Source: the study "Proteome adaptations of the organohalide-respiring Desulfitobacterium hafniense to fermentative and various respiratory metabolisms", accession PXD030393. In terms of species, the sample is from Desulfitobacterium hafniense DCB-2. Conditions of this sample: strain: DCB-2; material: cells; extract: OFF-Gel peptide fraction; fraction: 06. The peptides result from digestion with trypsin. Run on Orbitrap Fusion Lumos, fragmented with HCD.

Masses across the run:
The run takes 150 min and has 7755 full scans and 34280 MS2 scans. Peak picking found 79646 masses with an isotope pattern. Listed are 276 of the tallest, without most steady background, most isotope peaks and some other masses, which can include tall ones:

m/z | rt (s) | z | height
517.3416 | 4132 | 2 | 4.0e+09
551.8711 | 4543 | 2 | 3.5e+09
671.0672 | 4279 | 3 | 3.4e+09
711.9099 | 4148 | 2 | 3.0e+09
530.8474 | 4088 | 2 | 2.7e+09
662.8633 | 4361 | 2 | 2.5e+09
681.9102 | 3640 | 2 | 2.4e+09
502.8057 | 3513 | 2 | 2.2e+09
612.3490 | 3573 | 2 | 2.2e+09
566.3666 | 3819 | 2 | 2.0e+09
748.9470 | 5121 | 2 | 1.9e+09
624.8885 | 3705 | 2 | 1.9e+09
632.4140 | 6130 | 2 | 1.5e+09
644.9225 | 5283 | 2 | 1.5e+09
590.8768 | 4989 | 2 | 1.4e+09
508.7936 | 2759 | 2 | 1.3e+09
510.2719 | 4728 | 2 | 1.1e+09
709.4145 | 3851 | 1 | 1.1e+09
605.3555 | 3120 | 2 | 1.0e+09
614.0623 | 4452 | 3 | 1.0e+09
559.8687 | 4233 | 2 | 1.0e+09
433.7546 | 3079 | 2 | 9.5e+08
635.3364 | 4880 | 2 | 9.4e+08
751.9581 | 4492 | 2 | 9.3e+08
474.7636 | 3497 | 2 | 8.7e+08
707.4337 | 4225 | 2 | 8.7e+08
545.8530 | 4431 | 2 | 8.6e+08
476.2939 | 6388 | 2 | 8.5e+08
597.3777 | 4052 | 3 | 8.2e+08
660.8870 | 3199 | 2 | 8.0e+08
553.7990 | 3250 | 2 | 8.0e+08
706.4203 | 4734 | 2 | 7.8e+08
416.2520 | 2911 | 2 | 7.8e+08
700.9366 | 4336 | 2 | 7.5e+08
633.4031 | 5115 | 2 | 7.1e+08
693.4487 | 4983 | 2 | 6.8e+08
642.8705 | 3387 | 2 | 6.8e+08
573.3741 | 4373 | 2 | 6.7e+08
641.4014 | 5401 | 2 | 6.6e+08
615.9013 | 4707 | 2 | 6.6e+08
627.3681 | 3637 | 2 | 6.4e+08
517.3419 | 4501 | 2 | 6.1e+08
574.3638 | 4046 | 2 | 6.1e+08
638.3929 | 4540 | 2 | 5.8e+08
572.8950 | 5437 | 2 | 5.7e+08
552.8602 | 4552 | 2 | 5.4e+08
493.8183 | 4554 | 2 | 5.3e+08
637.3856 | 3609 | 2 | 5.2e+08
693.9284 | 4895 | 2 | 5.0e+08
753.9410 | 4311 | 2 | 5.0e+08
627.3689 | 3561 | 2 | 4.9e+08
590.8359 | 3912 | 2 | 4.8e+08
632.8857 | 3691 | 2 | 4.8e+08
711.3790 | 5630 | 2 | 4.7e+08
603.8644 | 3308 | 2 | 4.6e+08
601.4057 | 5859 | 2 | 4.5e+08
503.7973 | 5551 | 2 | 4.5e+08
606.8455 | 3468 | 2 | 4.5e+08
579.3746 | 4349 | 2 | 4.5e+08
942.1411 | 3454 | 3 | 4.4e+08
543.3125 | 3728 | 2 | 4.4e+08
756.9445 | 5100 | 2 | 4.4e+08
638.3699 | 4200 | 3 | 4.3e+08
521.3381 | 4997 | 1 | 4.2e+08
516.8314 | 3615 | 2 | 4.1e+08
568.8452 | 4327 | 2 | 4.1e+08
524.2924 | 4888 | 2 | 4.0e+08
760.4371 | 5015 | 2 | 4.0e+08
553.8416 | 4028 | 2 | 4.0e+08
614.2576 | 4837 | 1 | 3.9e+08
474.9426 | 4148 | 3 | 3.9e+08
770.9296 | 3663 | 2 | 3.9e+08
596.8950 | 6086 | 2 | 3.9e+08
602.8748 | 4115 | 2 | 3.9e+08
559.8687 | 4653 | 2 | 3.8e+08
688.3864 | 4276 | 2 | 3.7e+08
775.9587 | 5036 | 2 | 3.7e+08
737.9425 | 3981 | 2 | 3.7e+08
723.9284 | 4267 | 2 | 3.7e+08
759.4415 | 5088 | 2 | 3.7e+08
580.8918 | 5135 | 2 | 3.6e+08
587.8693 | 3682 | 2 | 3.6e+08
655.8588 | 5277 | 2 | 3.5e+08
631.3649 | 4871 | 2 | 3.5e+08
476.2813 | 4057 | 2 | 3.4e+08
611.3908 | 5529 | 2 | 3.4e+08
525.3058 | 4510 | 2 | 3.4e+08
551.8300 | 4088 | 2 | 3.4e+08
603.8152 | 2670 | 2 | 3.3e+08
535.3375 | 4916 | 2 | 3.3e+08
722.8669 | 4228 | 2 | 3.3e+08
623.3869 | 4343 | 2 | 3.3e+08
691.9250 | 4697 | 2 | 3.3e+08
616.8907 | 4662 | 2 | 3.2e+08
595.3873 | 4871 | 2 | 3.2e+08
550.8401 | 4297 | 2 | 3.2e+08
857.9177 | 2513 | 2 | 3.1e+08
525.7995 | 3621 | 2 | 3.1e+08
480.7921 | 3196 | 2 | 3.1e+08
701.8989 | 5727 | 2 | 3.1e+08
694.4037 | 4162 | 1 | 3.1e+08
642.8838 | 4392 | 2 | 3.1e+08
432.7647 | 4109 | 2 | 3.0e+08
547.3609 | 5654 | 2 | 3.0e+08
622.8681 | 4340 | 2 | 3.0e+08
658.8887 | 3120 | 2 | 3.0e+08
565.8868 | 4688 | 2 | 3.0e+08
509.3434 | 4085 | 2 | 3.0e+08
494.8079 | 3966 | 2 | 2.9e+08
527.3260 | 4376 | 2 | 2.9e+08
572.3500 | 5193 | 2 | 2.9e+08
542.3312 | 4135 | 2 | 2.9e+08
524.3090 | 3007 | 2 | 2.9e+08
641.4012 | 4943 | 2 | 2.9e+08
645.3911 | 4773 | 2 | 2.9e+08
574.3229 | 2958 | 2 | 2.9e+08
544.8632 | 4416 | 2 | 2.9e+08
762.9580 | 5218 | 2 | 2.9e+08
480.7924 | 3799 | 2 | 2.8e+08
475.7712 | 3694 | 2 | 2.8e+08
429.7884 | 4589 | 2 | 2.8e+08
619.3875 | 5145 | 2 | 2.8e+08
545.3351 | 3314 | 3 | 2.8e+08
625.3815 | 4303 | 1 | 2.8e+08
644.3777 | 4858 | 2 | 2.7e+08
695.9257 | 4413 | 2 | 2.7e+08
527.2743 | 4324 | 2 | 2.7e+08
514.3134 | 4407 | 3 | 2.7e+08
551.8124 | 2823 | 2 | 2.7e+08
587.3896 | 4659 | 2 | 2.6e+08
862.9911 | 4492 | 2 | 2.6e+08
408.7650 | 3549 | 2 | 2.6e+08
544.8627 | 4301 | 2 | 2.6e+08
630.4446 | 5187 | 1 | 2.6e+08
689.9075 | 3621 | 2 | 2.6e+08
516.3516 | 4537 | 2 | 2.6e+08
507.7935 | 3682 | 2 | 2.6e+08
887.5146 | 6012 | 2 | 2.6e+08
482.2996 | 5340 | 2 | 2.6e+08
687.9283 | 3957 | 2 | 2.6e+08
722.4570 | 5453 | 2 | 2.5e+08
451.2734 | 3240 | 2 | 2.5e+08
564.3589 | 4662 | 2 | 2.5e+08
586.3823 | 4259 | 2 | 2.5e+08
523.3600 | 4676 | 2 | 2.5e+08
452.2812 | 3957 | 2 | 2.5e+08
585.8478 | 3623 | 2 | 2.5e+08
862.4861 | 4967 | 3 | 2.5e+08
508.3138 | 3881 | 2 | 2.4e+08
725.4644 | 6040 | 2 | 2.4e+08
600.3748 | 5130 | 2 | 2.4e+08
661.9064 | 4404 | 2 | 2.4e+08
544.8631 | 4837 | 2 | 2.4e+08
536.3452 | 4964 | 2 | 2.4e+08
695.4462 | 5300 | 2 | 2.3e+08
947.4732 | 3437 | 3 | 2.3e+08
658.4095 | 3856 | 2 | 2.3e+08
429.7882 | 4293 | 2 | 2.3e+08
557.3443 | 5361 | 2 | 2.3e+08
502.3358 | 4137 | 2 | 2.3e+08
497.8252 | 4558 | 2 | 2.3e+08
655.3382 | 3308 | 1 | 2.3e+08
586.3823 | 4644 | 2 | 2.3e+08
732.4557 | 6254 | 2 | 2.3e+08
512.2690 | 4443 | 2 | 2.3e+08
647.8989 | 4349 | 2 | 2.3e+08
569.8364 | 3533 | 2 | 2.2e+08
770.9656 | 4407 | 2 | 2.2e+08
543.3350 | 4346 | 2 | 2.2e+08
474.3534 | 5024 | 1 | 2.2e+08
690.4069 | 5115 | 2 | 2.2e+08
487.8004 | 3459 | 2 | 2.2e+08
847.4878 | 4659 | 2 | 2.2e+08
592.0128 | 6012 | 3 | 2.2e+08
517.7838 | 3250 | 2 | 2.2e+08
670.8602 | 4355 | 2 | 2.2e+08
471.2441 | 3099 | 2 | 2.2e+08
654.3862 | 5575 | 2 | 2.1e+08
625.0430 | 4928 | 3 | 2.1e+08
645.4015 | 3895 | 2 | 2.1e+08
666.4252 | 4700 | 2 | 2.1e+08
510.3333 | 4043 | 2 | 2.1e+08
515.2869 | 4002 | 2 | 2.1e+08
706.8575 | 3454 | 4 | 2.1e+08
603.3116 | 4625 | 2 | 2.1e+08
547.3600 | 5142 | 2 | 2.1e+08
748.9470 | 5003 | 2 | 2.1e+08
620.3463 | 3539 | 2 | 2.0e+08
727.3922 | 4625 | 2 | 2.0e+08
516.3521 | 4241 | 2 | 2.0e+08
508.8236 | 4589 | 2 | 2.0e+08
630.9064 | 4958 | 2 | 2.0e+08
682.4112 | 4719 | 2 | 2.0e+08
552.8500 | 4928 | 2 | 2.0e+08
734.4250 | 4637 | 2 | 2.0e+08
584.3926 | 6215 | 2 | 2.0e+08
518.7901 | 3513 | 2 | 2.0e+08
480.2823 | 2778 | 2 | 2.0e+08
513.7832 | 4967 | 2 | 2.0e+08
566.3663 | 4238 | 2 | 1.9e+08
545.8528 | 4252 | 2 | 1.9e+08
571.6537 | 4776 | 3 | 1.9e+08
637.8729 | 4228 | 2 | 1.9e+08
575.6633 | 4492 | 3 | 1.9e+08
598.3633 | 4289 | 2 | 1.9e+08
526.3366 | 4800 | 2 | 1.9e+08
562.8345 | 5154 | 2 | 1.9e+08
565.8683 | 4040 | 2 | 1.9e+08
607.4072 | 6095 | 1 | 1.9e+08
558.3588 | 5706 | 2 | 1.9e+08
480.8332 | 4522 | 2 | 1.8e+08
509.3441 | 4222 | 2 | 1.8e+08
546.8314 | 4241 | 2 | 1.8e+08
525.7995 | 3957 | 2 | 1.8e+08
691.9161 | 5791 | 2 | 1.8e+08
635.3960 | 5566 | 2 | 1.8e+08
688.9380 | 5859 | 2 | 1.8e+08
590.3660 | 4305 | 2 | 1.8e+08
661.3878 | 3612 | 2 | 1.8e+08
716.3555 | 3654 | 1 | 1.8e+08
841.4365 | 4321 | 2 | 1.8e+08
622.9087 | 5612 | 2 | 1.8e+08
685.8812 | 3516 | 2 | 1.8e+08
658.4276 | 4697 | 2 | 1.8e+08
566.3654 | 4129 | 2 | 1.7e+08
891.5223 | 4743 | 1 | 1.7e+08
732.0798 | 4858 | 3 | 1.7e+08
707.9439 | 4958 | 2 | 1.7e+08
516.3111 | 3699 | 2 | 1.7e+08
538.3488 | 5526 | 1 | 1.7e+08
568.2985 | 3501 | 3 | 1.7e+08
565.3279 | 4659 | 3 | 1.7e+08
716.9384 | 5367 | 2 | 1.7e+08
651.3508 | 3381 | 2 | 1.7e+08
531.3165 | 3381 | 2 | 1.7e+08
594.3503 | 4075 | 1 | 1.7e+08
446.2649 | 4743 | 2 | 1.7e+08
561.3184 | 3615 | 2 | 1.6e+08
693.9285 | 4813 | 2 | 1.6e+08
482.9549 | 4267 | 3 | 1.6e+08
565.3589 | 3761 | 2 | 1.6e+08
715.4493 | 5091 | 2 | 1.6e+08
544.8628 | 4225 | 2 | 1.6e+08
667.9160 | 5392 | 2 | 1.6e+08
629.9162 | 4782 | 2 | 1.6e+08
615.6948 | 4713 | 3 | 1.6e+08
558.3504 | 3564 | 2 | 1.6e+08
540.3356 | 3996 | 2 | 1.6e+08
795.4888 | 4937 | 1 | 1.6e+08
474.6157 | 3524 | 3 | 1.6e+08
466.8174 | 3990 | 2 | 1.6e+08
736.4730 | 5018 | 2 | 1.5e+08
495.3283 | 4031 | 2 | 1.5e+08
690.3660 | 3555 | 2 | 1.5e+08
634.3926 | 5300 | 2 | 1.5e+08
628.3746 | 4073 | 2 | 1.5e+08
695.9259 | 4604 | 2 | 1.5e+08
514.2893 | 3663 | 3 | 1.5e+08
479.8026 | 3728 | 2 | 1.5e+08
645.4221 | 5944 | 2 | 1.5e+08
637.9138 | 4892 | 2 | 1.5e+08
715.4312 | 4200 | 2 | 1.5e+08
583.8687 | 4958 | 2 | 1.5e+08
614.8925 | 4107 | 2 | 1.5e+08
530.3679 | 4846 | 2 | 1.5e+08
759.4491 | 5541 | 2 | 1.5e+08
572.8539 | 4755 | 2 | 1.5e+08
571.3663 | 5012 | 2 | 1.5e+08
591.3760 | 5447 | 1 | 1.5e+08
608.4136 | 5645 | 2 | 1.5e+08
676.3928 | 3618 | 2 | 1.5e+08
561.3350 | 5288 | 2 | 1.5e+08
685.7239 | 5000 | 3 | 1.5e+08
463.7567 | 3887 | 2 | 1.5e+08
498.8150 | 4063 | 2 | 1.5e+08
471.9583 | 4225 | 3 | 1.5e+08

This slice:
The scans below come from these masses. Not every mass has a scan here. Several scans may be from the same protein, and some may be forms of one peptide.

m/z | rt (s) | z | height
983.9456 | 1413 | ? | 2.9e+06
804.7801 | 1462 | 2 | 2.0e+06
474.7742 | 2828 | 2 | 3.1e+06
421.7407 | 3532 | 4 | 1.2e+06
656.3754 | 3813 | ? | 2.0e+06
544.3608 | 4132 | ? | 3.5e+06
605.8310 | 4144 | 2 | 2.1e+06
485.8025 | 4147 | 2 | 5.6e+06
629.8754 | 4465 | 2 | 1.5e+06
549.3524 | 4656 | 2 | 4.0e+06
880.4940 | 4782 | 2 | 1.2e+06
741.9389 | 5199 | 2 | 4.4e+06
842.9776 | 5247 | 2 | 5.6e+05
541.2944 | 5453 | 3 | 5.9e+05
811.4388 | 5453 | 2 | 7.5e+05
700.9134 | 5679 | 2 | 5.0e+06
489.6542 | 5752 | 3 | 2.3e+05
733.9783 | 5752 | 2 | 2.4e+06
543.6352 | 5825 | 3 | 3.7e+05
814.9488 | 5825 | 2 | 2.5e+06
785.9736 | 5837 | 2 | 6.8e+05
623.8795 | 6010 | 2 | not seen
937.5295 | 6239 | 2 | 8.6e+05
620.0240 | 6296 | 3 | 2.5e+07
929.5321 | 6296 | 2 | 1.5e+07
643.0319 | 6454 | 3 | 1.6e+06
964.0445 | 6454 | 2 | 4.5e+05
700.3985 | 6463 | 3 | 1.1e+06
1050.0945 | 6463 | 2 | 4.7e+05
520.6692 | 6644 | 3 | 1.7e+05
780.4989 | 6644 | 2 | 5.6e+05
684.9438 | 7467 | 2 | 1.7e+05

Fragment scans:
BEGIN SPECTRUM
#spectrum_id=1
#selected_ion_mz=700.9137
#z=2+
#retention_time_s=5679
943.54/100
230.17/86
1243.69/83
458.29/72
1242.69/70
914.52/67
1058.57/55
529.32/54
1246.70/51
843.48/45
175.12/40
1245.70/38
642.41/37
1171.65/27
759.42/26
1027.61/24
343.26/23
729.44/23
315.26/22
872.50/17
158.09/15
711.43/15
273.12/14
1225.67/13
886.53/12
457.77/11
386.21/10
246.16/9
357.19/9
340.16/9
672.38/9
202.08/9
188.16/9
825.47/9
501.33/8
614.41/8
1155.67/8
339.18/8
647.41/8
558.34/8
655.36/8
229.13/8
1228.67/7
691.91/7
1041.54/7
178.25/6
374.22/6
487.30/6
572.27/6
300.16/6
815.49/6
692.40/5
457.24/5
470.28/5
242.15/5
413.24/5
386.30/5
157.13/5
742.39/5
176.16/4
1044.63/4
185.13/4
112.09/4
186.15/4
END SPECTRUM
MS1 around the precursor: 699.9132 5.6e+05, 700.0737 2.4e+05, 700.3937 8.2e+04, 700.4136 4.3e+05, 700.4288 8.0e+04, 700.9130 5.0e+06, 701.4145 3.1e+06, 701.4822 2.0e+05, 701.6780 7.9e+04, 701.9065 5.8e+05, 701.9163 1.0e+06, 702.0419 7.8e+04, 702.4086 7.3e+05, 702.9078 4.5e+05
Leading candidate: [+229.1629]-LDAISNALQAR - 99%
From: 2-isopropylmalate synthase (leuA, Q24PE3)
Peak annotations: y9 = 943.54, intact tag = 230.17, b2 = 458.29, b7 = 914.52, y10 = 1058.57, b3 = 529.32, b6 = 843.48, y1 = 175.12, b4 = 642.41, y7 = 759.42, b8 = 1027.61, b1 = 343.26, b5 = 729.44, a1 = 315.26, y8 = 872.50, y1-NH3 = 158.09, b5-H2O = 711.43, int(SNA) = 273.12, a7 = 886.53, int(AISN) = 386.21, y2 = 246.16, y3-NH3 = 357.19, y6 = 672.38, int(SN) = 202.08, b6-H2O = 825.47, a3 = 501.33, a4 = 614.41, b9 = 1155.67, y5 = 558.34, y6-NH3 = 655.36, y2-NH3 = 229.13, precursor-H2O²⁺ = 691.91, y10-NH3 = 1041.54, y3 = 374.22, y4 = 487.30, int(DAI) = 300.16, a6 = 815.49, precursor-NH3²⁺ = 692.40, y4-NH3 = 470.28, int(LQ) = 242.15, int(AI-CO) = 157.13, y7-NH3 = 742.39, int(AI) = 185.13, Imm-R-NH3 = 112.09

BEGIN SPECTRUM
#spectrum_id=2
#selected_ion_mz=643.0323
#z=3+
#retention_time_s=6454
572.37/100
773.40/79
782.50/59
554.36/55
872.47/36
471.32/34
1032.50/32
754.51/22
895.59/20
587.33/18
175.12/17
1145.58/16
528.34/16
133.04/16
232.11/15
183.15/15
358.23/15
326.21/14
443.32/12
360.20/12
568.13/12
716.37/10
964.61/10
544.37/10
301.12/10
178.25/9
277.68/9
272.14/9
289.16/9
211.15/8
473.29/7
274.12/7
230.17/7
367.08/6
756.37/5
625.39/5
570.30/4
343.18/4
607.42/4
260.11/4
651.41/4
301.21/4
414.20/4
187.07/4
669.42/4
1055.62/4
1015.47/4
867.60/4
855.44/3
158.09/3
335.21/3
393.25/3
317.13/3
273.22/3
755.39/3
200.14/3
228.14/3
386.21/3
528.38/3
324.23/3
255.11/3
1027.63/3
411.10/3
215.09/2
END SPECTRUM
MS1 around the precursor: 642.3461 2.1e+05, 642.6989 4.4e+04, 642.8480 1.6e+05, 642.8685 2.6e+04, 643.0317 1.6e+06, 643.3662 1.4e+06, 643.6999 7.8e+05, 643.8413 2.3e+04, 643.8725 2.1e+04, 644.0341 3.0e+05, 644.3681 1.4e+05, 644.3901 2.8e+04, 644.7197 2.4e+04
Leading candidate: [+229.1629]-AGLTPILC[+57.0215]VGENLANR - 99%
From: Triosephosphate isomerase (tpiA, B8FXW1)
Peak annotations: b4 = 572.37, y7 = 773.40, b6 = 782.50, b4-H2O = 554.36, y8 = 872.47, b3 = 471.32, y9 = 1032.50, a6 = 754.51, b7 = 895.59, y5 = 587.33, y1 = 175.12, y10 = 1145.58, Imm-C(cam) = 133.04, int(C[+57.0215]V-CO) = 232.11, int(PI-CO) = 183.15, b2 = 358.23, a3 = 443.32, y3 = 360.20, y6 = 716.37, a4 = 544.37, int(GEN) = 301.12, y2-NH3 = 272.14, y2 = 289.16, int(PI) = 211.15, y4 = 473.29, int(LC[+57.0215]) = 274.12, intact tag = 230.17, y7-NH3 = 756.37, y5-NH3 = 570.30, y3-NH3 = 343.18, int(C[+57.0215]V) = 260.11, b5-H2O = 651.41, b1 = 301.21, int(GENL) = 414.20, int(GE) = 187.07, b5 = 669.42, b8 = 1055.62, y9-NH3 = 1015.47, a7 = 867.60, y8-NH3 = 855.44, y1-NH3 = 158.09, int(C[+57.0215]VG) = 317.13, a1 = 273.22, y7-H2O = 755.39, int(NL-CO) = 200.14, int(NL) = 228.14, int(PIL) = 324.23, a8 = 1027.63

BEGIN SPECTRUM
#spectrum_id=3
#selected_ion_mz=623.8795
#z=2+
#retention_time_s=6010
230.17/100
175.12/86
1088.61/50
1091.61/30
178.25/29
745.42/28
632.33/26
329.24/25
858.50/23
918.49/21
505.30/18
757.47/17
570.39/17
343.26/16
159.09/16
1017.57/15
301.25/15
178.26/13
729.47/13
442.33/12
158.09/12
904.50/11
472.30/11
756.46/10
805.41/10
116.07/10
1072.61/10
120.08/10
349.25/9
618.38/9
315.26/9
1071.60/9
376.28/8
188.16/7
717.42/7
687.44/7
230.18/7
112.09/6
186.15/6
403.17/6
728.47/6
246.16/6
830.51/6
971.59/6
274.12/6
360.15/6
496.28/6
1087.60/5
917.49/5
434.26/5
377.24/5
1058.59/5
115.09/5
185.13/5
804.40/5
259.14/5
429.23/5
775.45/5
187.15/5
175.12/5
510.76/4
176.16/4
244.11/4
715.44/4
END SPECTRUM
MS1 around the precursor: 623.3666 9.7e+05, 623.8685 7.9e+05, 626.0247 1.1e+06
Leading candidate: [+229.1629]-IEC[+57.0215]LLLTR - 99%
From: S-adenosylmethionine:tRNA ribosyltransferase-isomerase (queA, B8FQV3)
Peak annotations: intact tag = 230.17, y1 = 175.12, b4 = 745.42, b3 = 632.33, b5 = 858.50, b1 = 343.26, y1-NH3 = 158.09, y7 = 904.50, b2 = 472.30, a1 = 315.26, a4 = 717.42, Imm-R-NH3 = 112.09, int(EC[+57.0215]L) = 403.17, a5 = 830.51, b6 = 971.59, y2-NH3 = 259.14, y6 = 775.45

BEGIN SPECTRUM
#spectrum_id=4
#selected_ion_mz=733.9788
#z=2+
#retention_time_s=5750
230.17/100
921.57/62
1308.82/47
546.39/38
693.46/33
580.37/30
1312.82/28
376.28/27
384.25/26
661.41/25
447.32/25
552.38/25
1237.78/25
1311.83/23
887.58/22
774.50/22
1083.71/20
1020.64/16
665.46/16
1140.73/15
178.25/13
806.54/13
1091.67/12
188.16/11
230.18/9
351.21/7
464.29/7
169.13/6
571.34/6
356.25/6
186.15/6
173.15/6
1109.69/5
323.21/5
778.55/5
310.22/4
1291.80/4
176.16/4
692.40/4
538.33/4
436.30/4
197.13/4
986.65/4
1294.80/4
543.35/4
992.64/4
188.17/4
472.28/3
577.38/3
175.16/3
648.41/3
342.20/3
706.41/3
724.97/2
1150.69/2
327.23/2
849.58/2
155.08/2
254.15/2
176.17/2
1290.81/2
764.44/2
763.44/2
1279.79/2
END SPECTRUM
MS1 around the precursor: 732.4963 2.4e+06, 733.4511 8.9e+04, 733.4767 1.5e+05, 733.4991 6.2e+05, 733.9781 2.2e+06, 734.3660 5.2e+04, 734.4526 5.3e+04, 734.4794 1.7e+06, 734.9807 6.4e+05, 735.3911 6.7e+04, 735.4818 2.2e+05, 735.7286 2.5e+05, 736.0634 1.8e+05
Leading candidate: [+229.1629]-PGPVLIDVAK[+229.1629] - 99%
From: Acetolactate synthase (Dhaf_3617, B8FQU7)
Peak annotations: intact tag = 230.17, b7 = 921.57, y3 = 546.39, b5 = 693.46, b4 = 580.37, y1 = 376.28, b2 = 384.25, y4 = 661.41, y2 = 447.32, a4 = 552.38, y6 = 887.58, y5 = 774.50, y8 = 1083.71, b8 = 1020.64, a5 = 665.46, y9 = 1140.73, b6 = 806.54, b9 = 1091.67, int(PV-CO) = 169.13, a2 = 356.25, a6 = 778.55, int(PVL) = 310.22, int(PVLID) = 538.33, int(PV) = 197.13, y7 = 986.65, a8 = 992.64, int(LID) = 342.20, precursor-H2O²⁺ = 724.97, b1 = 327.23, int(GP) = 155.08, int(GPV) = 254.15

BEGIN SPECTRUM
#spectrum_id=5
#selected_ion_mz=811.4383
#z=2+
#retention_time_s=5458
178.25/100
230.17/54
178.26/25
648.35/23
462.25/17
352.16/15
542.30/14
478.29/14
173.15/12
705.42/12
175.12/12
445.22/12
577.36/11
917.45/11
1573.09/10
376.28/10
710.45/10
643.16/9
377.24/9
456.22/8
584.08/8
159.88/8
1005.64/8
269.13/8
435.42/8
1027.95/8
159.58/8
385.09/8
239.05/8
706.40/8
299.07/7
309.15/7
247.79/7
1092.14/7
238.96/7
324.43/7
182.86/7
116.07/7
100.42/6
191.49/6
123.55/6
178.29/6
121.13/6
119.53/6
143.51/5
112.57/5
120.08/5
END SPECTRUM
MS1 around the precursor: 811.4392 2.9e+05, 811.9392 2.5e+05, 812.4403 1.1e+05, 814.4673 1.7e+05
Leading candidate: [+229.1629]-FTVQPGDSVPW[+3.9949]R - 90%
From: tRNA uridine 5-carboxymethylaminomethyl modification enzyme MnmG (mnmG, B8G0L2)
Peak annotations: intact tag = 230.17, y5 = 648.35, y3 = 462.25, b2 = 478.29, b4 = 705.42, y1 = 175.12, y3-NH3 = 445.22, b3 = 577.36, y8 = 917.45, b1 = 377.24, int(PGDSV) = 456.22, Imm-F = 120.08

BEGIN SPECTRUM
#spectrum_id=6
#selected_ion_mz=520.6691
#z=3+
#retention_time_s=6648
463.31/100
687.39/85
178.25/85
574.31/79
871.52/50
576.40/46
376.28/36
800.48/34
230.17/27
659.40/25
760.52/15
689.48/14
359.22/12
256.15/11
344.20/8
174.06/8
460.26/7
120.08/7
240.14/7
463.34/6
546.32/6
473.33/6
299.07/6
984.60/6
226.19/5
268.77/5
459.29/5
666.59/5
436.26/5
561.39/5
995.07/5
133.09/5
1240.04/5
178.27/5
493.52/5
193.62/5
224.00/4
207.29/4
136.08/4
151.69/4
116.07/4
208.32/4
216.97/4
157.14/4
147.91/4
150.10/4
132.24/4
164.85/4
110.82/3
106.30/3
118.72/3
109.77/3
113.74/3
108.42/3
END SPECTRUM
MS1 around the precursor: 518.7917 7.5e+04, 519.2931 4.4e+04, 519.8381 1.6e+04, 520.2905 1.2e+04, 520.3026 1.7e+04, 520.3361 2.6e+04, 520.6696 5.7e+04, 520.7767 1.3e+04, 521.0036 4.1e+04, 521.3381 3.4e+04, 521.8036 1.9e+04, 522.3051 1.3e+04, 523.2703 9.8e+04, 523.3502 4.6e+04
Leading candidate: [+229.1629]-ETNILAIISK[+229.1629] - 99%
From: Thioredoxin (Dhaf_0807, B8FWY4)
Peak annotations: y2 = 463.31, b4 = 687.39, b3 = 574.31, b6 = 871.52, y3 = 576.40, y1 = 376.28, b5 = 800.48, intact tag = 230.17, a4 = 659.40, y5 = 760.52, y4 = 689.48, b1 = 359.22, b2 = 460.26, a3 = 546.32, b7 = 984.60

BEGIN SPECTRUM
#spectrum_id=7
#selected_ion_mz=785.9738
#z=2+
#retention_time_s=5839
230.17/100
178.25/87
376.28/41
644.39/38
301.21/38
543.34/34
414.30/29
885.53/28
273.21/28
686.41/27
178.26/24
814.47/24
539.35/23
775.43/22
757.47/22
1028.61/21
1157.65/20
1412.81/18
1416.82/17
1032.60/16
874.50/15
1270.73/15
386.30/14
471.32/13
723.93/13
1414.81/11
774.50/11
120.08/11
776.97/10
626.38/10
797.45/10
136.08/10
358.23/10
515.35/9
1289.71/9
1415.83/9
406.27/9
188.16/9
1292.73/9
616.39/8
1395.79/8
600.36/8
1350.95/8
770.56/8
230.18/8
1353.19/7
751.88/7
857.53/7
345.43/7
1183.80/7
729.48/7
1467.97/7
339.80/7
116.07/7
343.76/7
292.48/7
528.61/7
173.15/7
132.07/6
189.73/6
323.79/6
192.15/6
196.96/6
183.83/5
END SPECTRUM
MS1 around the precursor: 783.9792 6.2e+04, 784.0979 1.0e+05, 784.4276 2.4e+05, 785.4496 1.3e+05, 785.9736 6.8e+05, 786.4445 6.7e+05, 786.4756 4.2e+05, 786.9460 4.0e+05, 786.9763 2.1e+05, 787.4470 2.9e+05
Leading candidate: [+229.1629]-AIETLQFYK[+229.1629] - 99%
From: Ppx/GppA phosphatase (Dhaf_2105, B8FS03)
Peak annotations: intact tag = 230.17, y1 = 376.28, b4 = 644.39, b1 = 301.21, b3 = 543.34, b2 = 414.30, b6 = 885.53, a1 = 273.21, y3 = 686.41, y4 = 814.47, y2 = 539.35, b5 = 757.47, y6 = 1028.61, y7 = 1157.65, b7 = 1032.60, y8 = 1270.73, a2 = 386.30, Imm-F = 120.08, precursor-H2O²⁺ = 776.97, b4-H2O = 626.38, y4-NH3 = 797.45, Imm-Y = 136.08, a3 = 515.35, a4 = 616.39, a6 = 857.53, a5 = 729.48

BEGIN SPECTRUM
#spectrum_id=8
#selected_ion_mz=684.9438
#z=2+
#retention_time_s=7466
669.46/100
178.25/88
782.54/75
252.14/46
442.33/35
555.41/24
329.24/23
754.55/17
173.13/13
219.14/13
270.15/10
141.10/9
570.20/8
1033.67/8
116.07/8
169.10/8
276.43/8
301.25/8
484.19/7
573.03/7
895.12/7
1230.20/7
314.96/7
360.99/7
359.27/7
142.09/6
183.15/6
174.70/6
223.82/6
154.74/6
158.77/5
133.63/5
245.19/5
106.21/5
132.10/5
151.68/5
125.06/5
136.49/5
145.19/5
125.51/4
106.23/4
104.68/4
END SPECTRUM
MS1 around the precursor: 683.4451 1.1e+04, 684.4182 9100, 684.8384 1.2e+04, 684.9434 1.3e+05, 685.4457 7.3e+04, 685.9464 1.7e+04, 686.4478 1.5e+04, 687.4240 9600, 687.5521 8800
Leading candidate: [+229.1629]-VIINLPATVSL - 99%
From: 2-isopropylmalate synthase (leuA, Q24PE3)
Peak annotations: b4 = 669.46, b5 = 782.54, int(PAT-H2O) = 252.14, b2 = 442.33, b3 = 555.41, b1 = 329.24, a5 = 754.55, y2 = 219.14, int(PAT) = 270.15, int(PA-CO) = 141.10, b8-H2O = 1033.67, int(PA) = 169.10, a1 = 301.25, y1 = 132.10

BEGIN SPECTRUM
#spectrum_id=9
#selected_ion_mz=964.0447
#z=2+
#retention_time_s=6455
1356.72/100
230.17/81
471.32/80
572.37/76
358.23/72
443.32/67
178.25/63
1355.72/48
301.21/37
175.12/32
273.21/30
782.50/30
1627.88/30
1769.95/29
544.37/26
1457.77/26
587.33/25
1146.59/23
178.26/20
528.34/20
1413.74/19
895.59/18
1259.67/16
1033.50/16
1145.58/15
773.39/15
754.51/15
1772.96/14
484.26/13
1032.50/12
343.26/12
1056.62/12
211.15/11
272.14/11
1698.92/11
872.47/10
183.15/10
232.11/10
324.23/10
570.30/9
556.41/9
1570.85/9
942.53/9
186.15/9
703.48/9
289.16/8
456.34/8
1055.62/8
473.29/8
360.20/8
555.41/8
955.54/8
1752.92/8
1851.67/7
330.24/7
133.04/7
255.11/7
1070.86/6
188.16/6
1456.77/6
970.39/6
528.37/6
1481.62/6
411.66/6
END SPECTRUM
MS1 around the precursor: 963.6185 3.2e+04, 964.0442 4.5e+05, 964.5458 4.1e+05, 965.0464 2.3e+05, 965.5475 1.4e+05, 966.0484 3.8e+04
The same neutral mass as scan 2, at another charge and at about the same time. The peaks in common include scan 2's y2, y3, y4, y5, y7, y8, y9 and y10.
Leading candidate: [+229.1629]-AGLTPILC[+57.0215]VGENLANR - 99%
From: Triosephosphate isomerase (tpiA, B8FXW1)
Peak annotations: intact tag = 230.17, b3 = 471.32, b4 = 572.37, b2 = 358.23, a3 = 443.32, y12 = 1355.72, b1 = 301.21, y1 = 175.12, a1 = 273.21, b6 = 782.50, a4 = 544.37, y5 = 587.33, b7 = 895.59, y9 iso1 = 1033.50, y10 = 1145.58, y7 = 773.39, a6 = 754.51, int(PILC[+57.0215]) = 484.26, y9 = 1032.50, int(PI) = 211.15, y2-NH3 = 272.14, y8 = 872.47, int(PI-CO) = 183.15, int(PIL) = 324.23, y5-NH3 = 570.30, y2 = 289.16, b8 = 1055.62, y4 = 473.29, y3 = 360.20, a2 = 330.24, Imm-C(cam) = 133.04, y13 = 1456.77

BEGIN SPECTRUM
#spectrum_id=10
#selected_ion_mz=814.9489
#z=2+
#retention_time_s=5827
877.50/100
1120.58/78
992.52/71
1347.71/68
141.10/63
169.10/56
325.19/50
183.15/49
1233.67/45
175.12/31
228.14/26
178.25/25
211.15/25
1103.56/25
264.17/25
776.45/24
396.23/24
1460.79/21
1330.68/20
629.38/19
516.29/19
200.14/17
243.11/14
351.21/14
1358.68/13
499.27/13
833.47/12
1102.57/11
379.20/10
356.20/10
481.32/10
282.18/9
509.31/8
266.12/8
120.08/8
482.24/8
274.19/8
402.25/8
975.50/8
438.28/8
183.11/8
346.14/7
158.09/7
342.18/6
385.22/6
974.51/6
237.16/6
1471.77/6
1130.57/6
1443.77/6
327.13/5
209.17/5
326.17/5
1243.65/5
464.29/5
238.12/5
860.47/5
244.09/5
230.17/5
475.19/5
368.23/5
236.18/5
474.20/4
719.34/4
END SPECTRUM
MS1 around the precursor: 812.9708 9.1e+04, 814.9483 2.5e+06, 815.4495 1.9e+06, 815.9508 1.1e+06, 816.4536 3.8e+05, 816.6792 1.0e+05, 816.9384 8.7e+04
Leading candidate: APINLQDTFLNQVR - 99%
From: RNA-binding protein Hfq (hfq, B8FWE3)
Peak annotations: y7 = 877.50, y9 = 1120.58, y8 = 992.52, y11 = 1347.71, a2 = 141.10, b2 = 169.10, int(PIN) = 325.19, int(PI-CO) = 183.15, y10 = 1233.67, y1 = 175.12, int(IN) = 228.14, int(PI) = 211.15, y9-NH3 = 1103.56, b3-H2O = 264.17, y6 = 776.45, b4 = 396.23, y12 = 1460.79, y11-NH3 = 1330.68, y5 = 629.38, y4 = 516.29, int(IN-CO) = 200.14, int(NQ) = 243.11, y4-NH3 = 499.27, y9-H2O = 1102.57, b4-NH3 = 379.20, int(NLQ) = 356.20, a5 = 481.32, b3 = 282.18, b5 = 509.31, Imm-F = 120.08, y2 = 274.19, y3 = 402.25, y8-NH3 = 975.50, int(PINL) = 438.28, y1-NH3 = 158.09, int(NQV) = 342.18, y3-NH3 = 385.22, y8-H2O = 974.51, y12-NH3 = 1443.77, y7-NH3 = 860.47, int(QD) = 244.09, a4 = 368.23

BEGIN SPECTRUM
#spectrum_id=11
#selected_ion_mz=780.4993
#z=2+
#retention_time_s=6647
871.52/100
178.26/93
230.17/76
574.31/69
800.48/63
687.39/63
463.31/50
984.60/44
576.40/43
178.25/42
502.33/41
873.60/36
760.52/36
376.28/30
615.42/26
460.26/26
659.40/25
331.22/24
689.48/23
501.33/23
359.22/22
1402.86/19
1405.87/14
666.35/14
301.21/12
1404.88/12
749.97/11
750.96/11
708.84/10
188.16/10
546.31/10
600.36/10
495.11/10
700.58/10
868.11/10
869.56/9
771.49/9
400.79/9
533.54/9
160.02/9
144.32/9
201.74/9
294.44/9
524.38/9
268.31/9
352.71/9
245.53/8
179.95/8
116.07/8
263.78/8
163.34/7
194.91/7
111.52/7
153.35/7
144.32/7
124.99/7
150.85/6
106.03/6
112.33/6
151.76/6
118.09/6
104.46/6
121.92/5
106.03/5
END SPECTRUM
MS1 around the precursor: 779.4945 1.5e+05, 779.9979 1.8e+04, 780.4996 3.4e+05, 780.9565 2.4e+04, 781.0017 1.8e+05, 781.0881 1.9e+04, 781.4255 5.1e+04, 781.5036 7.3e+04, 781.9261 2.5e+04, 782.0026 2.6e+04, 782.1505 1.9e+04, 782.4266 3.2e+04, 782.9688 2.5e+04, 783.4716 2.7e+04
Same neutral mass as scan 6, at another charge and at about the same time. Recurring here: scan 6's b5, b6, b7, y1, y2, y3, y4 and y5.
Leading candidate: [+229.1629]-ETNILAIISK[+229.1629] - 99%
From: Thioredoxin (Dhaf_0807, B8FWY4)
Peak annotations: b6 = 871.52, intact tag = 230.17, b3 = 574.31, b5 = 800.48, b4 = 687.39, y2 = 463.31, b7 = 984.60, y3 = 576.40, y6 = 873.60, y5 = 760.52, y1 = 376.28, b2 = 460.26, a4 = 659.40, a1 = 331.22, y4 = 689.48, b1 = 359.22, a3 = 546.31, precursor-H2O²⁺ = 771.49

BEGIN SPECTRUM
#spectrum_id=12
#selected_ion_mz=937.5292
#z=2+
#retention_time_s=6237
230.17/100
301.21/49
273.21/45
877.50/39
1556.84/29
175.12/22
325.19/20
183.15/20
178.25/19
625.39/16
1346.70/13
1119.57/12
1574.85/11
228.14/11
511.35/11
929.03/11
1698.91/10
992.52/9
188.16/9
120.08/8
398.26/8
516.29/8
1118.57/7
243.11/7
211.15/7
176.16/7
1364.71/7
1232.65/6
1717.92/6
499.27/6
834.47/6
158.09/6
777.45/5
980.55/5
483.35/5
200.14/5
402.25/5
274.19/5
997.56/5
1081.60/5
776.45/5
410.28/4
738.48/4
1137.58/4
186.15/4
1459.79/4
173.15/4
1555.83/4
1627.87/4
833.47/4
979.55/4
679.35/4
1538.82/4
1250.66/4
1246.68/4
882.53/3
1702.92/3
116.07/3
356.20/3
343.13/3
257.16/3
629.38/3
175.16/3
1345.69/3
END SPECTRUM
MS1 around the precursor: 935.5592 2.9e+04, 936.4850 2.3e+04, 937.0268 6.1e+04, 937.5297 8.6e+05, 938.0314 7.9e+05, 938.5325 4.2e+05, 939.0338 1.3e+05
Leading candidate: unknown

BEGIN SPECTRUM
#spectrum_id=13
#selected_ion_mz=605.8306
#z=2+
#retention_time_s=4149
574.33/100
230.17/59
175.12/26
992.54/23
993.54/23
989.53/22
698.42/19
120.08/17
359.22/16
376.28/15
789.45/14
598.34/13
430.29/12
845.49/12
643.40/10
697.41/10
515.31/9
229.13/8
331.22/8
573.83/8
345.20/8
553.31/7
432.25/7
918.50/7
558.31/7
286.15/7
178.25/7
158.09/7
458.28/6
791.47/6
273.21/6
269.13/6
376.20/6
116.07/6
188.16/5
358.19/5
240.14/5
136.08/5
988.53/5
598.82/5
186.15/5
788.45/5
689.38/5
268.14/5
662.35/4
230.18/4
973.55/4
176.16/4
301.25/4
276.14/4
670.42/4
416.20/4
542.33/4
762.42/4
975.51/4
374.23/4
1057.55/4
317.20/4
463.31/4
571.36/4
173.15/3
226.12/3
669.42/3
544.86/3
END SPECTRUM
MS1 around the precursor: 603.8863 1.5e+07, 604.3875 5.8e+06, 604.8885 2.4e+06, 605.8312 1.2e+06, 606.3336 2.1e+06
Leading candidate: [+229.1629]-EVGM[+15.9949]VFQR - 65%
From: ABC transporter related (Dhaf_4750, B8FYZ3), if the peptide is right
Peak annotations: intact tag = 230.17, y1 = 175.12, Imm-F = 120.08, b1 = 359.22, b4-CH4SO = 598.34, a2 = 430.29, b5-CH4SO = 697.41, b3 = 515.31, a1 = 331.22, precursor-CH4SO²⁺ = 573.83, y2-NH3 = 286.15, y1-NH3 = 158.09, b2 = 458.28, y7-CH4SO = 788.45, y6-CH4SO = 689.38, b4 = 662.35

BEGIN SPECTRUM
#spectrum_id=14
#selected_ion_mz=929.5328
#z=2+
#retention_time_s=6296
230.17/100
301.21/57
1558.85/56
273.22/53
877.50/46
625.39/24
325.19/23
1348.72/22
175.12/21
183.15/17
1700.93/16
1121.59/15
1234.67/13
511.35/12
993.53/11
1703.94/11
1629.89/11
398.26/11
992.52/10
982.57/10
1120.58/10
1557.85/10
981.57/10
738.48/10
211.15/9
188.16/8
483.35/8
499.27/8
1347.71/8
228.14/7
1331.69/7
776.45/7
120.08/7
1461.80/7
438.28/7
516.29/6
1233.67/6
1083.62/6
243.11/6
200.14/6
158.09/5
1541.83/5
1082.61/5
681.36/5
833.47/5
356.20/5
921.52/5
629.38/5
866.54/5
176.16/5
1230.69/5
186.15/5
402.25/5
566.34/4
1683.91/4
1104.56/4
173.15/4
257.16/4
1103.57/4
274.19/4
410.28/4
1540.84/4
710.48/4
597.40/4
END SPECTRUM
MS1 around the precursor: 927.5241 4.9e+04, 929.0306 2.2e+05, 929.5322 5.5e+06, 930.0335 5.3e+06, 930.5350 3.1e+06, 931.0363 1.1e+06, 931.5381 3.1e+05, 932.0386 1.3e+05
Against scan 10, this peptide measures about 229.17 Da heavier. Recurring here: that scan's y4, y5, y6, y7, y8, y9, y10 and y11. Shifted by that mass: scan 10's b2 to 398.26, b3 to 511.35, b4 to 625.39, b5 to 738.48.
Leading candidate: [+229.1629]-APINLQDTFLNQVR - 99%
From: RNA-binding protein Hfq (hfq, B8FWE3)
Peak annotations: intact tag = 230.17, b1 = 301.21, a1 = 273.22, y7 = 877.50, b4 = 625.39, int(PIN) = 325.19, y1 = 175.12, int(PI-CO) = 183.15, b3 = 511.35, y8 iso1 = 993.53, b2 = 398.26, y8 = 992.52, b7 iso1 = 982.57, y9 = 1120.58, y13 = 1557.85, b7 = 981.57, b5 = 738.48, int(PI) = 211.15, a3 = 483.35, y4-NH3 = 499.27, y11 = 1347.71, int(IN) = 228.14, y6 = 776.45, Imm-F = 120.08, int(PINL) = 438.28, y4 = 516.29, y10 = 1233.67, b8 iso1 = 1083.62, int(NQ) = 243.11, int(IN-CO) = 200.14, y1-NH3 = 158.09, b8 = 1082.61, int(PINLQD) = 681.36, int(NLQ) = 356.20, y5 = 629.38, b6 = 866.54, y3 = 402.25, int(PINLQ) = 566.34, y9-NH3 iso1 = 1104.56, y2-NH3 = 257.16, y9-NH3 = 1103.57, y2 = 274.19, y13-NH3 = 1540.84, a5 = 710.48, a4 = 597.40

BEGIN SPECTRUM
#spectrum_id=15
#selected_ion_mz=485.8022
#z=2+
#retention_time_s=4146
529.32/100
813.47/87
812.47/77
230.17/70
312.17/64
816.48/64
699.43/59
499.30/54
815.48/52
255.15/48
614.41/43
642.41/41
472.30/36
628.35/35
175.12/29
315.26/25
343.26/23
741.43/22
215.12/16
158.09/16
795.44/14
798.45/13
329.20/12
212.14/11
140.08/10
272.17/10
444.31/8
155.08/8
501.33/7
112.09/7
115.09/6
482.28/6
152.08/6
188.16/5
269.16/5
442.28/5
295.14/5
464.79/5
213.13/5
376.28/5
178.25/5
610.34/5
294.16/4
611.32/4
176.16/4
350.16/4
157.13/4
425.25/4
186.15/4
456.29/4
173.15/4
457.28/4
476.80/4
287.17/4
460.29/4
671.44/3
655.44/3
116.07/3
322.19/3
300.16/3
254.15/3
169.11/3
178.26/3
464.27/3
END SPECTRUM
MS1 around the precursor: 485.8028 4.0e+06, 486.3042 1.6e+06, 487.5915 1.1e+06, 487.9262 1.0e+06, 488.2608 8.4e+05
Leading candidate: [+229.1629]-IEGIGPR - 99%
From: tRNA uridine 5-carboxymethylaminomethyl modification enzyme MnmG (mnmG, B8G0L2)
Peak annotations: b3 = 529.32, intact tag = 230.17, y3-NH3 = 312.17, b5 = 699.43, y5 = 499.30, y2-NH3 = 255.15, a4 = 614.41, b4 = 642.41, b2 = 472.30, y6 = 628.35, y1 = 175.12, a1 = 315.26, b1 = 343.26, y1-NH3 = 158.09, y3 = 329.20, y2 = 272.17, a2 = 444.31, int(GP) = 155.08, a3 = 501.33, Imm-R-NH3 = 112.09, y5-NH3 = 482.28, y4 = 442.28, y6-H2O = 610.34, y6-NH3 = 611.32, y4-NH3 = 425.25, precursor-H2O²⁺ = 476.80, a5 = 671.44, int(EGI) = 300.16

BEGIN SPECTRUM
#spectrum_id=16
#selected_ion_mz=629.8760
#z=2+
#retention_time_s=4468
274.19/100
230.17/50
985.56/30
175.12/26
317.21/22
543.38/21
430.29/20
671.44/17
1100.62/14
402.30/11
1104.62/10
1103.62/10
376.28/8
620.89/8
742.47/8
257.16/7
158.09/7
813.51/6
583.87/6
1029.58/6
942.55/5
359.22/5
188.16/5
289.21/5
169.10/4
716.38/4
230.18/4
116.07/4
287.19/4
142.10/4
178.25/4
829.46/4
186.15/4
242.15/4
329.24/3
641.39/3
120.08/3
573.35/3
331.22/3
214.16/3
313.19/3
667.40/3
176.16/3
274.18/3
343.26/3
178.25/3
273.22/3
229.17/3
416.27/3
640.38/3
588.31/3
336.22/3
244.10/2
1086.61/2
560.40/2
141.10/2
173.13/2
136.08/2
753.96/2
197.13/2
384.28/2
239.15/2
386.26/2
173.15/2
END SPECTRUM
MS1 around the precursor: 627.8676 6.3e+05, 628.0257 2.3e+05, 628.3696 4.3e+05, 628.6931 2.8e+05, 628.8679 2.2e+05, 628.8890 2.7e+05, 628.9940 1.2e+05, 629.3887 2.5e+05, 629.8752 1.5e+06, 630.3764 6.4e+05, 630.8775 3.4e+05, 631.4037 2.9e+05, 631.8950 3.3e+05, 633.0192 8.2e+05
Leading candidate: [+229.1629]-SIIQAAGDVR - 99%
From: Flagellar Assembly Protein A N-terminal region domain-containing protein (Dhaf_4099, B8FTL6)
Peak annotations: y2 = 274.19, intact tag = 230.17, b8 = 985.56, y1 = 175.12, b1 = 317.21, b3 = 543.38, b2 = 430.29, b4 = 671.44, a2 = 402.30, b5 = 742.47, y2-NH3 = 257.16, y1-NH3 = 158.09, b6 = 813.51, y9 = 942.55, a1 = 289.21, y7 = 716.38, y8 = 829.46, int(IQ) = 242.15, int(IQ-CO) = 214.16, int(IQA) = 313.19, y6 = 588.31, int(AGD) = 244.10

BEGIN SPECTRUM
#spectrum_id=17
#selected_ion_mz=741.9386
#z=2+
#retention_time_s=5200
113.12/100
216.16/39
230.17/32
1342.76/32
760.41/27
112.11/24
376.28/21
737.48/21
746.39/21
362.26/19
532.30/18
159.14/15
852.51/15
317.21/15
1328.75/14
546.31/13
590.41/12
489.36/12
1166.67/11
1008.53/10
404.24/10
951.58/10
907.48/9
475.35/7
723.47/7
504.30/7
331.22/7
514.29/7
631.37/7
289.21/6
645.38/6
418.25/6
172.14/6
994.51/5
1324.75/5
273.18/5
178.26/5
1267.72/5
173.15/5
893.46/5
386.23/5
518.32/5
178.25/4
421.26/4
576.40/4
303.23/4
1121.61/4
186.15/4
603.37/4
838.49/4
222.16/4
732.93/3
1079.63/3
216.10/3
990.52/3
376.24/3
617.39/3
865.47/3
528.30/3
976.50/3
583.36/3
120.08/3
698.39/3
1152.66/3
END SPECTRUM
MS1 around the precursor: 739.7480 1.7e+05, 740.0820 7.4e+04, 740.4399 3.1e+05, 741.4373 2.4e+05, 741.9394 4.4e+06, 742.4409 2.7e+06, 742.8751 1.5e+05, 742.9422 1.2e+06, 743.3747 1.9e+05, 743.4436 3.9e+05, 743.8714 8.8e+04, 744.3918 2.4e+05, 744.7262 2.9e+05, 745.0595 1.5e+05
Leading candidate: [+229.1629]-TSQVDFSLK[+229.1629] - 75%
Peak annotations: intact tag = 230.17, b5 = 760.41, y1 = 376.28, b3 = 546.31, y2 = 489.36, b6 = 907.48, y4 = 723.47, b1 = 331.22, b4 = 645.38, b2 = 418.25, b7 = 994.51, a3 = 518.32, y3 = 576.40, a1 = 303.23, y5 = 838.49, precursor-H2O²⁺ = 732.93, a4 = 617.39, b3-H2O = 528.30, b7-H2O = 976.50, Imm-F = 120.08, y8 = 1152.66

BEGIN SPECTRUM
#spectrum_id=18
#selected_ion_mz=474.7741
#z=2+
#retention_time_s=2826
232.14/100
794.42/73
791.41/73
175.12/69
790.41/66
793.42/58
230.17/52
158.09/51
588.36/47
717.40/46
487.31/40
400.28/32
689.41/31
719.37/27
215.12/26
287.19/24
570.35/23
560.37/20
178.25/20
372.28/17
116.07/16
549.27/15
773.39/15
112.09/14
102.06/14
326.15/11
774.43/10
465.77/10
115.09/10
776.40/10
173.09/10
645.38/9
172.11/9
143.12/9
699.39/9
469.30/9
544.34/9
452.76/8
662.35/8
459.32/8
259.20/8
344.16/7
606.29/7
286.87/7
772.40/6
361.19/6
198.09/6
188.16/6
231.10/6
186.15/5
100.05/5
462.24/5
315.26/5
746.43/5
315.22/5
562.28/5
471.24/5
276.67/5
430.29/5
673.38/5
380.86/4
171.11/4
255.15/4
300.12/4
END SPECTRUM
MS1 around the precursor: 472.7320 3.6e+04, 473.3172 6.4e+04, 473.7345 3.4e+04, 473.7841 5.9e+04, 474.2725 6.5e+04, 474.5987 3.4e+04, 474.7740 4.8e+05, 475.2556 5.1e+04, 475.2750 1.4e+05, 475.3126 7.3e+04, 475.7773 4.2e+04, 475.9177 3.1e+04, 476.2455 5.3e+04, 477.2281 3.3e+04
Leading candidate: [+229.1629]-GLSTEGR - 99%
From: tRNA uridine 5-carboxymethylaminomethyl modification enzyme MnmG (mnmG, B8G0L2)
Peak annotations: y2 = 232.14, y1 = 175.12, intact tag = 230.17, y1-NH3 = 158.09, b4 = 588.36, b5 = 717.40, b3 = 487.31, b2 = 400.28, a5 = 689.41, y2-NH3 = 215.12, b1 = 287.19, b4-H2O = 570.35, a4 = 560.37, a2 = 372.28, y5 = 549.27, Imm-R-NH3 = 112.09, Imm-E = 102.06, b6 = 774.43, precursor-H2O²⁺ = 465.77, b5-H2O = 699.39, b3-H2O = 469.30, y6 = 662.35, a3 = 459.32, a1 = 259.20, y3-NH3 = 344.16, y3 = 361.19, int(TE) = 231.10, y4 = 462.24, a6 = 746.43

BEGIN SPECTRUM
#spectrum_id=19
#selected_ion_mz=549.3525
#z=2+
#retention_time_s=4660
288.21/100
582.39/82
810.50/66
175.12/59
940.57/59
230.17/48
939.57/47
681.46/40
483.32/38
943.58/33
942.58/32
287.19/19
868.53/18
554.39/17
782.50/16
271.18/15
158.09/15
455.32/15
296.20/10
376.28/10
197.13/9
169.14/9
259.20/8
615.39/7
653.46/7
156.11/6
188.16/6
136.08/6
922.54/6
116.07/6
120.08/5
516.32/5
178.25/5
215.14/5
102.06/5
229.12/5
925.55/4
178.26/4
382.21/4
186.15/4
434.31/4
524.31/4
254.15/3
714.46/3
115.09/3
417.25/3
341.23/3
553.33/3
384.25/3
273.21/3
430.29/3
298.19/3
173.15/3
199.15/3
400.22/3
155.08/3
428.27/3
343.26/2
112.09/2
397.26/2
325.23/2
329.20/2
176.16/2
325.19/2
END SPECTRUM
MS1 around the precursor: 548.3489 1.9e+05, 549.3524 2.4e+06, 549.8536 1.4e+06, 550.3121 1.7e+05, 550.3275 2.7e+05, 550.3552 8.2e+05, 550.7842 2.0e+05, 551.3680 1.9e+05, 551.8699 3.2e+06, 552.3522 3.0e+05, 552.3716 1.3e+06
Leading candidate: [+229.1629]-GPVVVEIR - 99%
From: Acetolactate synthase (Dhaf_3617, B8FQU7)
Peak annotations: y2 = 288.21, b4 = 582.39, b6 = 810.50, y1 = 175.12, intact tag = 230.17, b5 = 681.46, b3 = 483.32, b1 = 287.19, a4 = 554.39, a6 = 782.50, y2-NH3 = 271.18, y1-NH3 = 158.09, a3 = 455.32, int(PVV) = 296.20, int(PV) = 197.13, int(PV-CO) = 169.14, a1 = 259.20, y5 = 615.39, a5 = 653.46, y4 = 516.32, Imm-E = 102.06, int(VE) = 229.12, int(PVVVE) = 524.31, y6 = 714.46, y3 = 417.25, b2 = 384.25, int(VV) = 199.15, y3-NH3 = 400.22, Imm-R-NH3 = 112.09

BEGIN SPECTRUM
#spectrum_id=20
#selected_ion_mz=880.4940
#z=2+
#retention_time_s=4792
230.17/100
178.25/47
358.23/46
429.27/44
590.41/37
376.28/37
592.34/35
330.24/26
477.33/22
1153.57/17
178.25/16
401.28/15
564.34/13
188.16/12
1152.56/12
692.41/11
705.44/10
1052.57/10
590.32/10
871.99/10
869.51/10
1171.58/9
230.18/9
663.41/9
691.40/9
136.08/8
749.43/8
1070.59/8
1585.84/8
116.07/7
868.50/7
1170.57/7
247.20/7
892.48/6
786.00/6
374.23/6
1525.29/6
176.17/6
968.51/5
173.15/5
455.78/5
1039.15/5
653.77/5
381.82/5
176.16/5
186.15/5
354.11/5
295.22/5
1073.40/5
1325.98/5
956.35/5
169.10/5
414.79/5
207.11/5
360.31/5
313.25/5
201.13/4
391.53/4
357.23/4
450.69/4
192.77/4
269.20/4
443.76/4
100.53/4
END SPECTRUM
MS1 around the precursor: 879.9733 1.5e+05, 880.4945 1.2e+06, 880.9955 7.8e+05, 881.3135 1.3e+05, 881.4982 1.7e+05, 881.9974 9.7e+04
Leading candidate: no reliable match

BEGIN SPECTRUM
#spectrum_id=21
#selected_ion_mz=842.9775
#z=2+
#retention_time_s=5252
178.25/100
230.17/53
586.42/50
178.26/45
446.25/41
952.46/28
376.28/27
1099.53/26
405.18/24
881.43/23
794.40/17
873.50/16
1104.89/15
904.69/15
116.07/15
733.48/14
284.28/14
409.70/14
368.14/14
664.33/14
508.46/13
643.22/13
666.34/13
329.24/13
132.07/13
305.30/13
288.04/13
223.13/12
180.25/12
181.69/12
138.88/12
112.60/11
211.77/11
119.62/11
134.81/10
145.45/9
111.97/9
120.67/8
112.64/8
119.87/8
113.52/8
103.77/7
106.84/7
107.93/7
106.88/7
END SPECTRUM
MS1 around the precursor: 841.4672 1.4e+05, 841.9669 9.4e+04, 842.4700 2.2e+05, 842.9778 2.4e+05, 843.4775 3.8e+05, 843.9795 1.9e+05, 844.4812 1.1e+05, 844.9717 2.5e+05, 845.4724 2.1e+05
Leading candidate: [+229.1629]-TDYGQSAFPLK[+229.1629] - 95%
From: C4-dicarboxylate transporter/malic acid transport protein (Dhaf_0897, B8FY73)
Peak annotations: intact tag = 230.17, y3 = 586.42, b2 = 446.25, b7 = 952.46, y1 = 376.28, b8 = 1099.53, b6 = 881.43, b5 = 794.40, y4 = 733.48, b4 = 666.34

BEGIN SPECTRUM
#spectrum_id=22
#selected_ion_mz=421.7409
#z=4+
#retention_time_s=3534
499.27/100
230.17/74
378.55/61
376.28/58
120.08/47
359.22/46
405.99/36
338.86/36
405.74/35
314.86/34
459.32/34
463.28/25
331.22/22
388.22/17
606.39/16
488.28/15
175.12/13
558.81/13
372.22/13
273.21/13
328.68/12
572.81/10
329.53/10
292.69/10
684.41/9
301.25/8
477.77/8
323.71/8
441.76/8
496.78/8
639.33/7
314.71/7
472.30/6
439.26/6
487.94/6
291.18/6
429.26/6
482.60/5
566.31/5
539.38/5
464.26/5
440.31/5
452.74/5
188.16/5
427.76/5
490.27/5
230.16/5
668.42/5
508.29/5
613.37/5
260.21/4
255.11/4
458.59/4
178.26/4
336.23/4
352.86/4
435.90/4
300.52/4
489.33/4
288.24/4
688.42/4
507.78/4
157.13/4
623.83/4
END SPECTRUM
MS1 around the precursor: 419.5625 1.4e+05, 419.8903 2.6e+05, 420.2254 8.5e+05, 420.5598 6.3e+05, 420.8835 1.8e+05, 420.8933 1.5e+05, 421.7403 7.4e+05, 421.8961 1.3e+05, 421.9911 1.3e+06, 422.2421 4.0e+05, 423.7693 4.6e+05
Leading candidate: [+229.1629]-ELRDRDFM[+15.9949]K[+229.1629] - 99%
From: Large ribosomal subunit protein uL14 (rplN, B8G1X6)
Peak annotations: b6-NH3²⁺ = 499.27, intact tag = 230.17, y1 = 376.28, Imm-F = 120.08, b1 = 359.22, precursor-CH4SO⁴⁺ iso1 = 405.99, b6³⁺ = 338.86, precursor-CH4SO⁴⁺ = 405.74, y2-CH4SO = 459.32, a1 = 331.22, y3-CH4SO = 606.39, b4²⁺ = 372.22, b7-NH3²⁺ = 572.81, b5-NH3²⁺ = 441.76, b3²⁺ = 314.71, b2 = 472.30, b6²⁺ iso1 = 508.29, b5³⁺ = 300.52, b6²⁺ = 507.78

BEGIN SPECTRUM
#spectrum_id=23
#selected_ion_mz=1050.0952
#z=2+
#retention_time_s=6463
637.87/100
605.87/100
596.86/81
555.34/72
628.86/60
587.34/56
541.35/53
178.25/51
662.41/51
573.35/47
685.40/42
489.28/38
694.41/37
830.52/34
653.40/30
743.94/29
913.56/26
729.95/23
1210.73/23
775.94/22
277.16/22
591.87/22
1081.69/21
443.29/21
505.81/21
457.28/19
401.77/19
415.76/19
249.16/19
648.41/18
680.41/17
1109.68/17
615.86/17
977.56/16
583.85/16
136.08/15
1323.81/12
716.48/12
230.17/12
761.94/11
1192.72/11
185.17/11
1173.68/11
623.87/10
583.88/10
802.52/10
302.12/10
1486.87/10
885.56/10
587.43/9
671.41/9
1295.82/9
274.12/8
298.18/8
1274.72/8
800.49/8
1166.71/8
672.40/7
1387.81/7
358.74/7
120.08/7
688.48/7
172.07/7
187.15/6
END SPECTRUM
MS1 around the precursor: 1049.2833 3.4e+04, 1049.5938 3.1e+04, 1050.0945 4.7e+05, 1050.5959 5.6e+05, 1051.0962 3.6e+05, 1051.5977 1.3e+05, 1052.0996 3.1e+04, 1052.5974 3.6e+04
Leading candidate: [+229.1629]-K[+229.1629]ENM[+15.9949]PVTIYLVNGF - 99%
From: RNA-binding protein Hfq (hfq, B8FWE3)
Peak annotations: b7²⁺ = 637.87, b7-H2O²⁺ = 628.86, b8-H2O²⁺ = 685.40, b8²⁺ = 694.41, b3 = 830.52, b4-CH4SO = 913.56, b7-CH4SO = 1210.73, b9²⁺ = 775.94, b6-CH4SO = 1109.68, b4 = 977.56, Imm-Y = 136.08, b8-CH4SO = 1323.81, b2 = 716.48, intact tag = 230.17, b6 = 1173.68, a3 = 802.52, b9-CH4SO = 1486.87, b1 = 587.43, int(PVT) = 298.18, b7 = 1274.72, b8 = 1387.81, Imm-F = 120.08, a2 = 688.48

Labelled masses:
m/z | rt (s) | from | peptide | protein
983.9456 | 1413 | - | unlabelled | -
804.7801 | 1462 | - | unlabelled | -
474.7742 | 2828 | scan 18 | [+229.1629]-GLSTEGR | mnmG
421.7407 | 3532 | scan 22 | [+229.1629]-ELRDRDFM[+15.9949]K[+229.1629] | rplN
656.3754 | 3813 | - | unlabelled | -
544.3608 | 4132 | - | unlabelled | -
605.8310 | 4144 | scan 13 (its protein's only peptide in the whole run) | [+229.1629]-EVGM[+15.9949]VFQR (uncertain) | ABC transporter related (B8FYZ3), if the peptide is right (rests on one peptide)
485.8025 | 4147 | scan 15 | [+229.1629]-IEGIGPR | mnmG
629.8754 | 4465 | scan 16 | [+229.1629]-SIIQAAGDVR | Flagellar Assembly Protein A N-terminal region domain-containing protein (B8FTL6)
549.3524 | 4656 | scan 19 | [+229.1629]-GPVVVEIR | Acetolactate synthase (B8FQU7)
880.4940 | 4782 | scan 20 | unlabelled | -
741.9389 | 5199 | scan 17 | [+229.1629]-TSQVDFSLK[+229.1629] (uncertain) | -
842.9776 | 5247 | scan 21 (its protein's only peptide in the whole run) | [+229.1629]-TDYGQSAFPLK[+229.1629] | C4-dicarboxylate transporter/malic acid transport protein (B8FY73) (rests on one peptide)
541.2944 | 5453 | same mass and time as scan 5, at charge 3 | [+229.1629]-FTVQPGDSVPW[+3.9949]R | mnmG
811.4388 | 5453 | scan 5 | [+229.1629]-FTVQPGDSVPW[+3.9949]R | mnmG
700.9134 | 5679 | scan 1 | [+229.1629]-LDAISNALQAR | leuA
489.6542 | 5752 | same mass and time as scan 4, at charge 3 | [+229.1629]-PGPVLIDVAK[+229.1629] | Acetolactate synthase (B8FQU7)
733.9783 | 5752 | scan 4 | [+229.1629]-PGPVLIDVAK[+229.1629] | Acetolactate synthase (B8FQU7)
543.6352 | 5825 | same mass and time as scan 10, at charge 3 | APINLQDTFLNQVR | hfq
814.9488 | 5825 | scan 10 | APINLQDTFLNQVR | hfq
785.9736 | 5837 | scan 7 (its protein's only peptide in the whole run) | [+229.1629]-AIETLQFYK[+229.1629] | Ppx/GppA phosphatase (B8FS03) (rests on one peptide)
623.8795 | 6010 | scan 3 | [+229.1629]-IEC[+57.0215]LLLTR | queA
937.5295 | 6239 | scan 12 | unlabelled | -
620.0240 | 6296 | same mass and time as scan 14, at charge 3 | [+229.1629]-APINLQDTFLNQVR | hfq
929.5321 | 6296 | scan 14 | [+229.1629]-APINLQDTFLNQVR | hfq
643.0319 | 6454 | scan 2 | [+229.1629]-AGLTPILC[+57.0215]VGENLANR | tpiA
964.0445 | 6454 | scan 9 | [+229.1629]-AGLTPILC[+57.0215]VGENLANR | tpiA
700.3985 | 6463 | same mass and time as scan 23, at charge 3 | [+229.1629]-K[+229.1629]ENM[+15.9949]PVTIYLVNGF | hfq
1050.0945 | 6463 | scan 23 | [+229.1629]-K[+229.1629]ENM[+15.9949]PVTIYLVNGF | hfq
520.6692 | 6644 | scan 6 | [+229.1629]-ETNILAIISK[+229.1629] | Thioredoxin (B8FWY4)
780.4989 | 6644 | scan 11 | [+229.1629]-ETNILAIISK[+229.1629] | Thioredoxin (B8FWY4)
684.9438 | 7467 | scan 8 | [+229.1629]-VIINLPATVSL | leuA

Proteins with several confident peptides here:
- Scans 1 and 8: 2 peptides of 2-isopropylmalate synthase (leuA, Q24PE3). These scans cover residues 205-215 and 479-489 of its 557 residues.
- Scans 4 and 19: 2 peptides of Acetolactate synthase (Dhaf_3617, B8FQU7). These scans cover residues 152-161 and 532-539 of its 563 residues.
- Scans 5, 15 and 18: 3 peptides of tRNA uridine 5-carboxymethylaminomethyl modification enzyme MnmG (mnmG, B8G0L2). These scans cover residues 216-227, 275-281 and 587-593 of its 637 residues.
- Scans 10, 14 and 23: 2 peptides of RNA-binding protein Hfq (hfq, B8FWE3). These scans cover residues 4-31 of its 83 residues.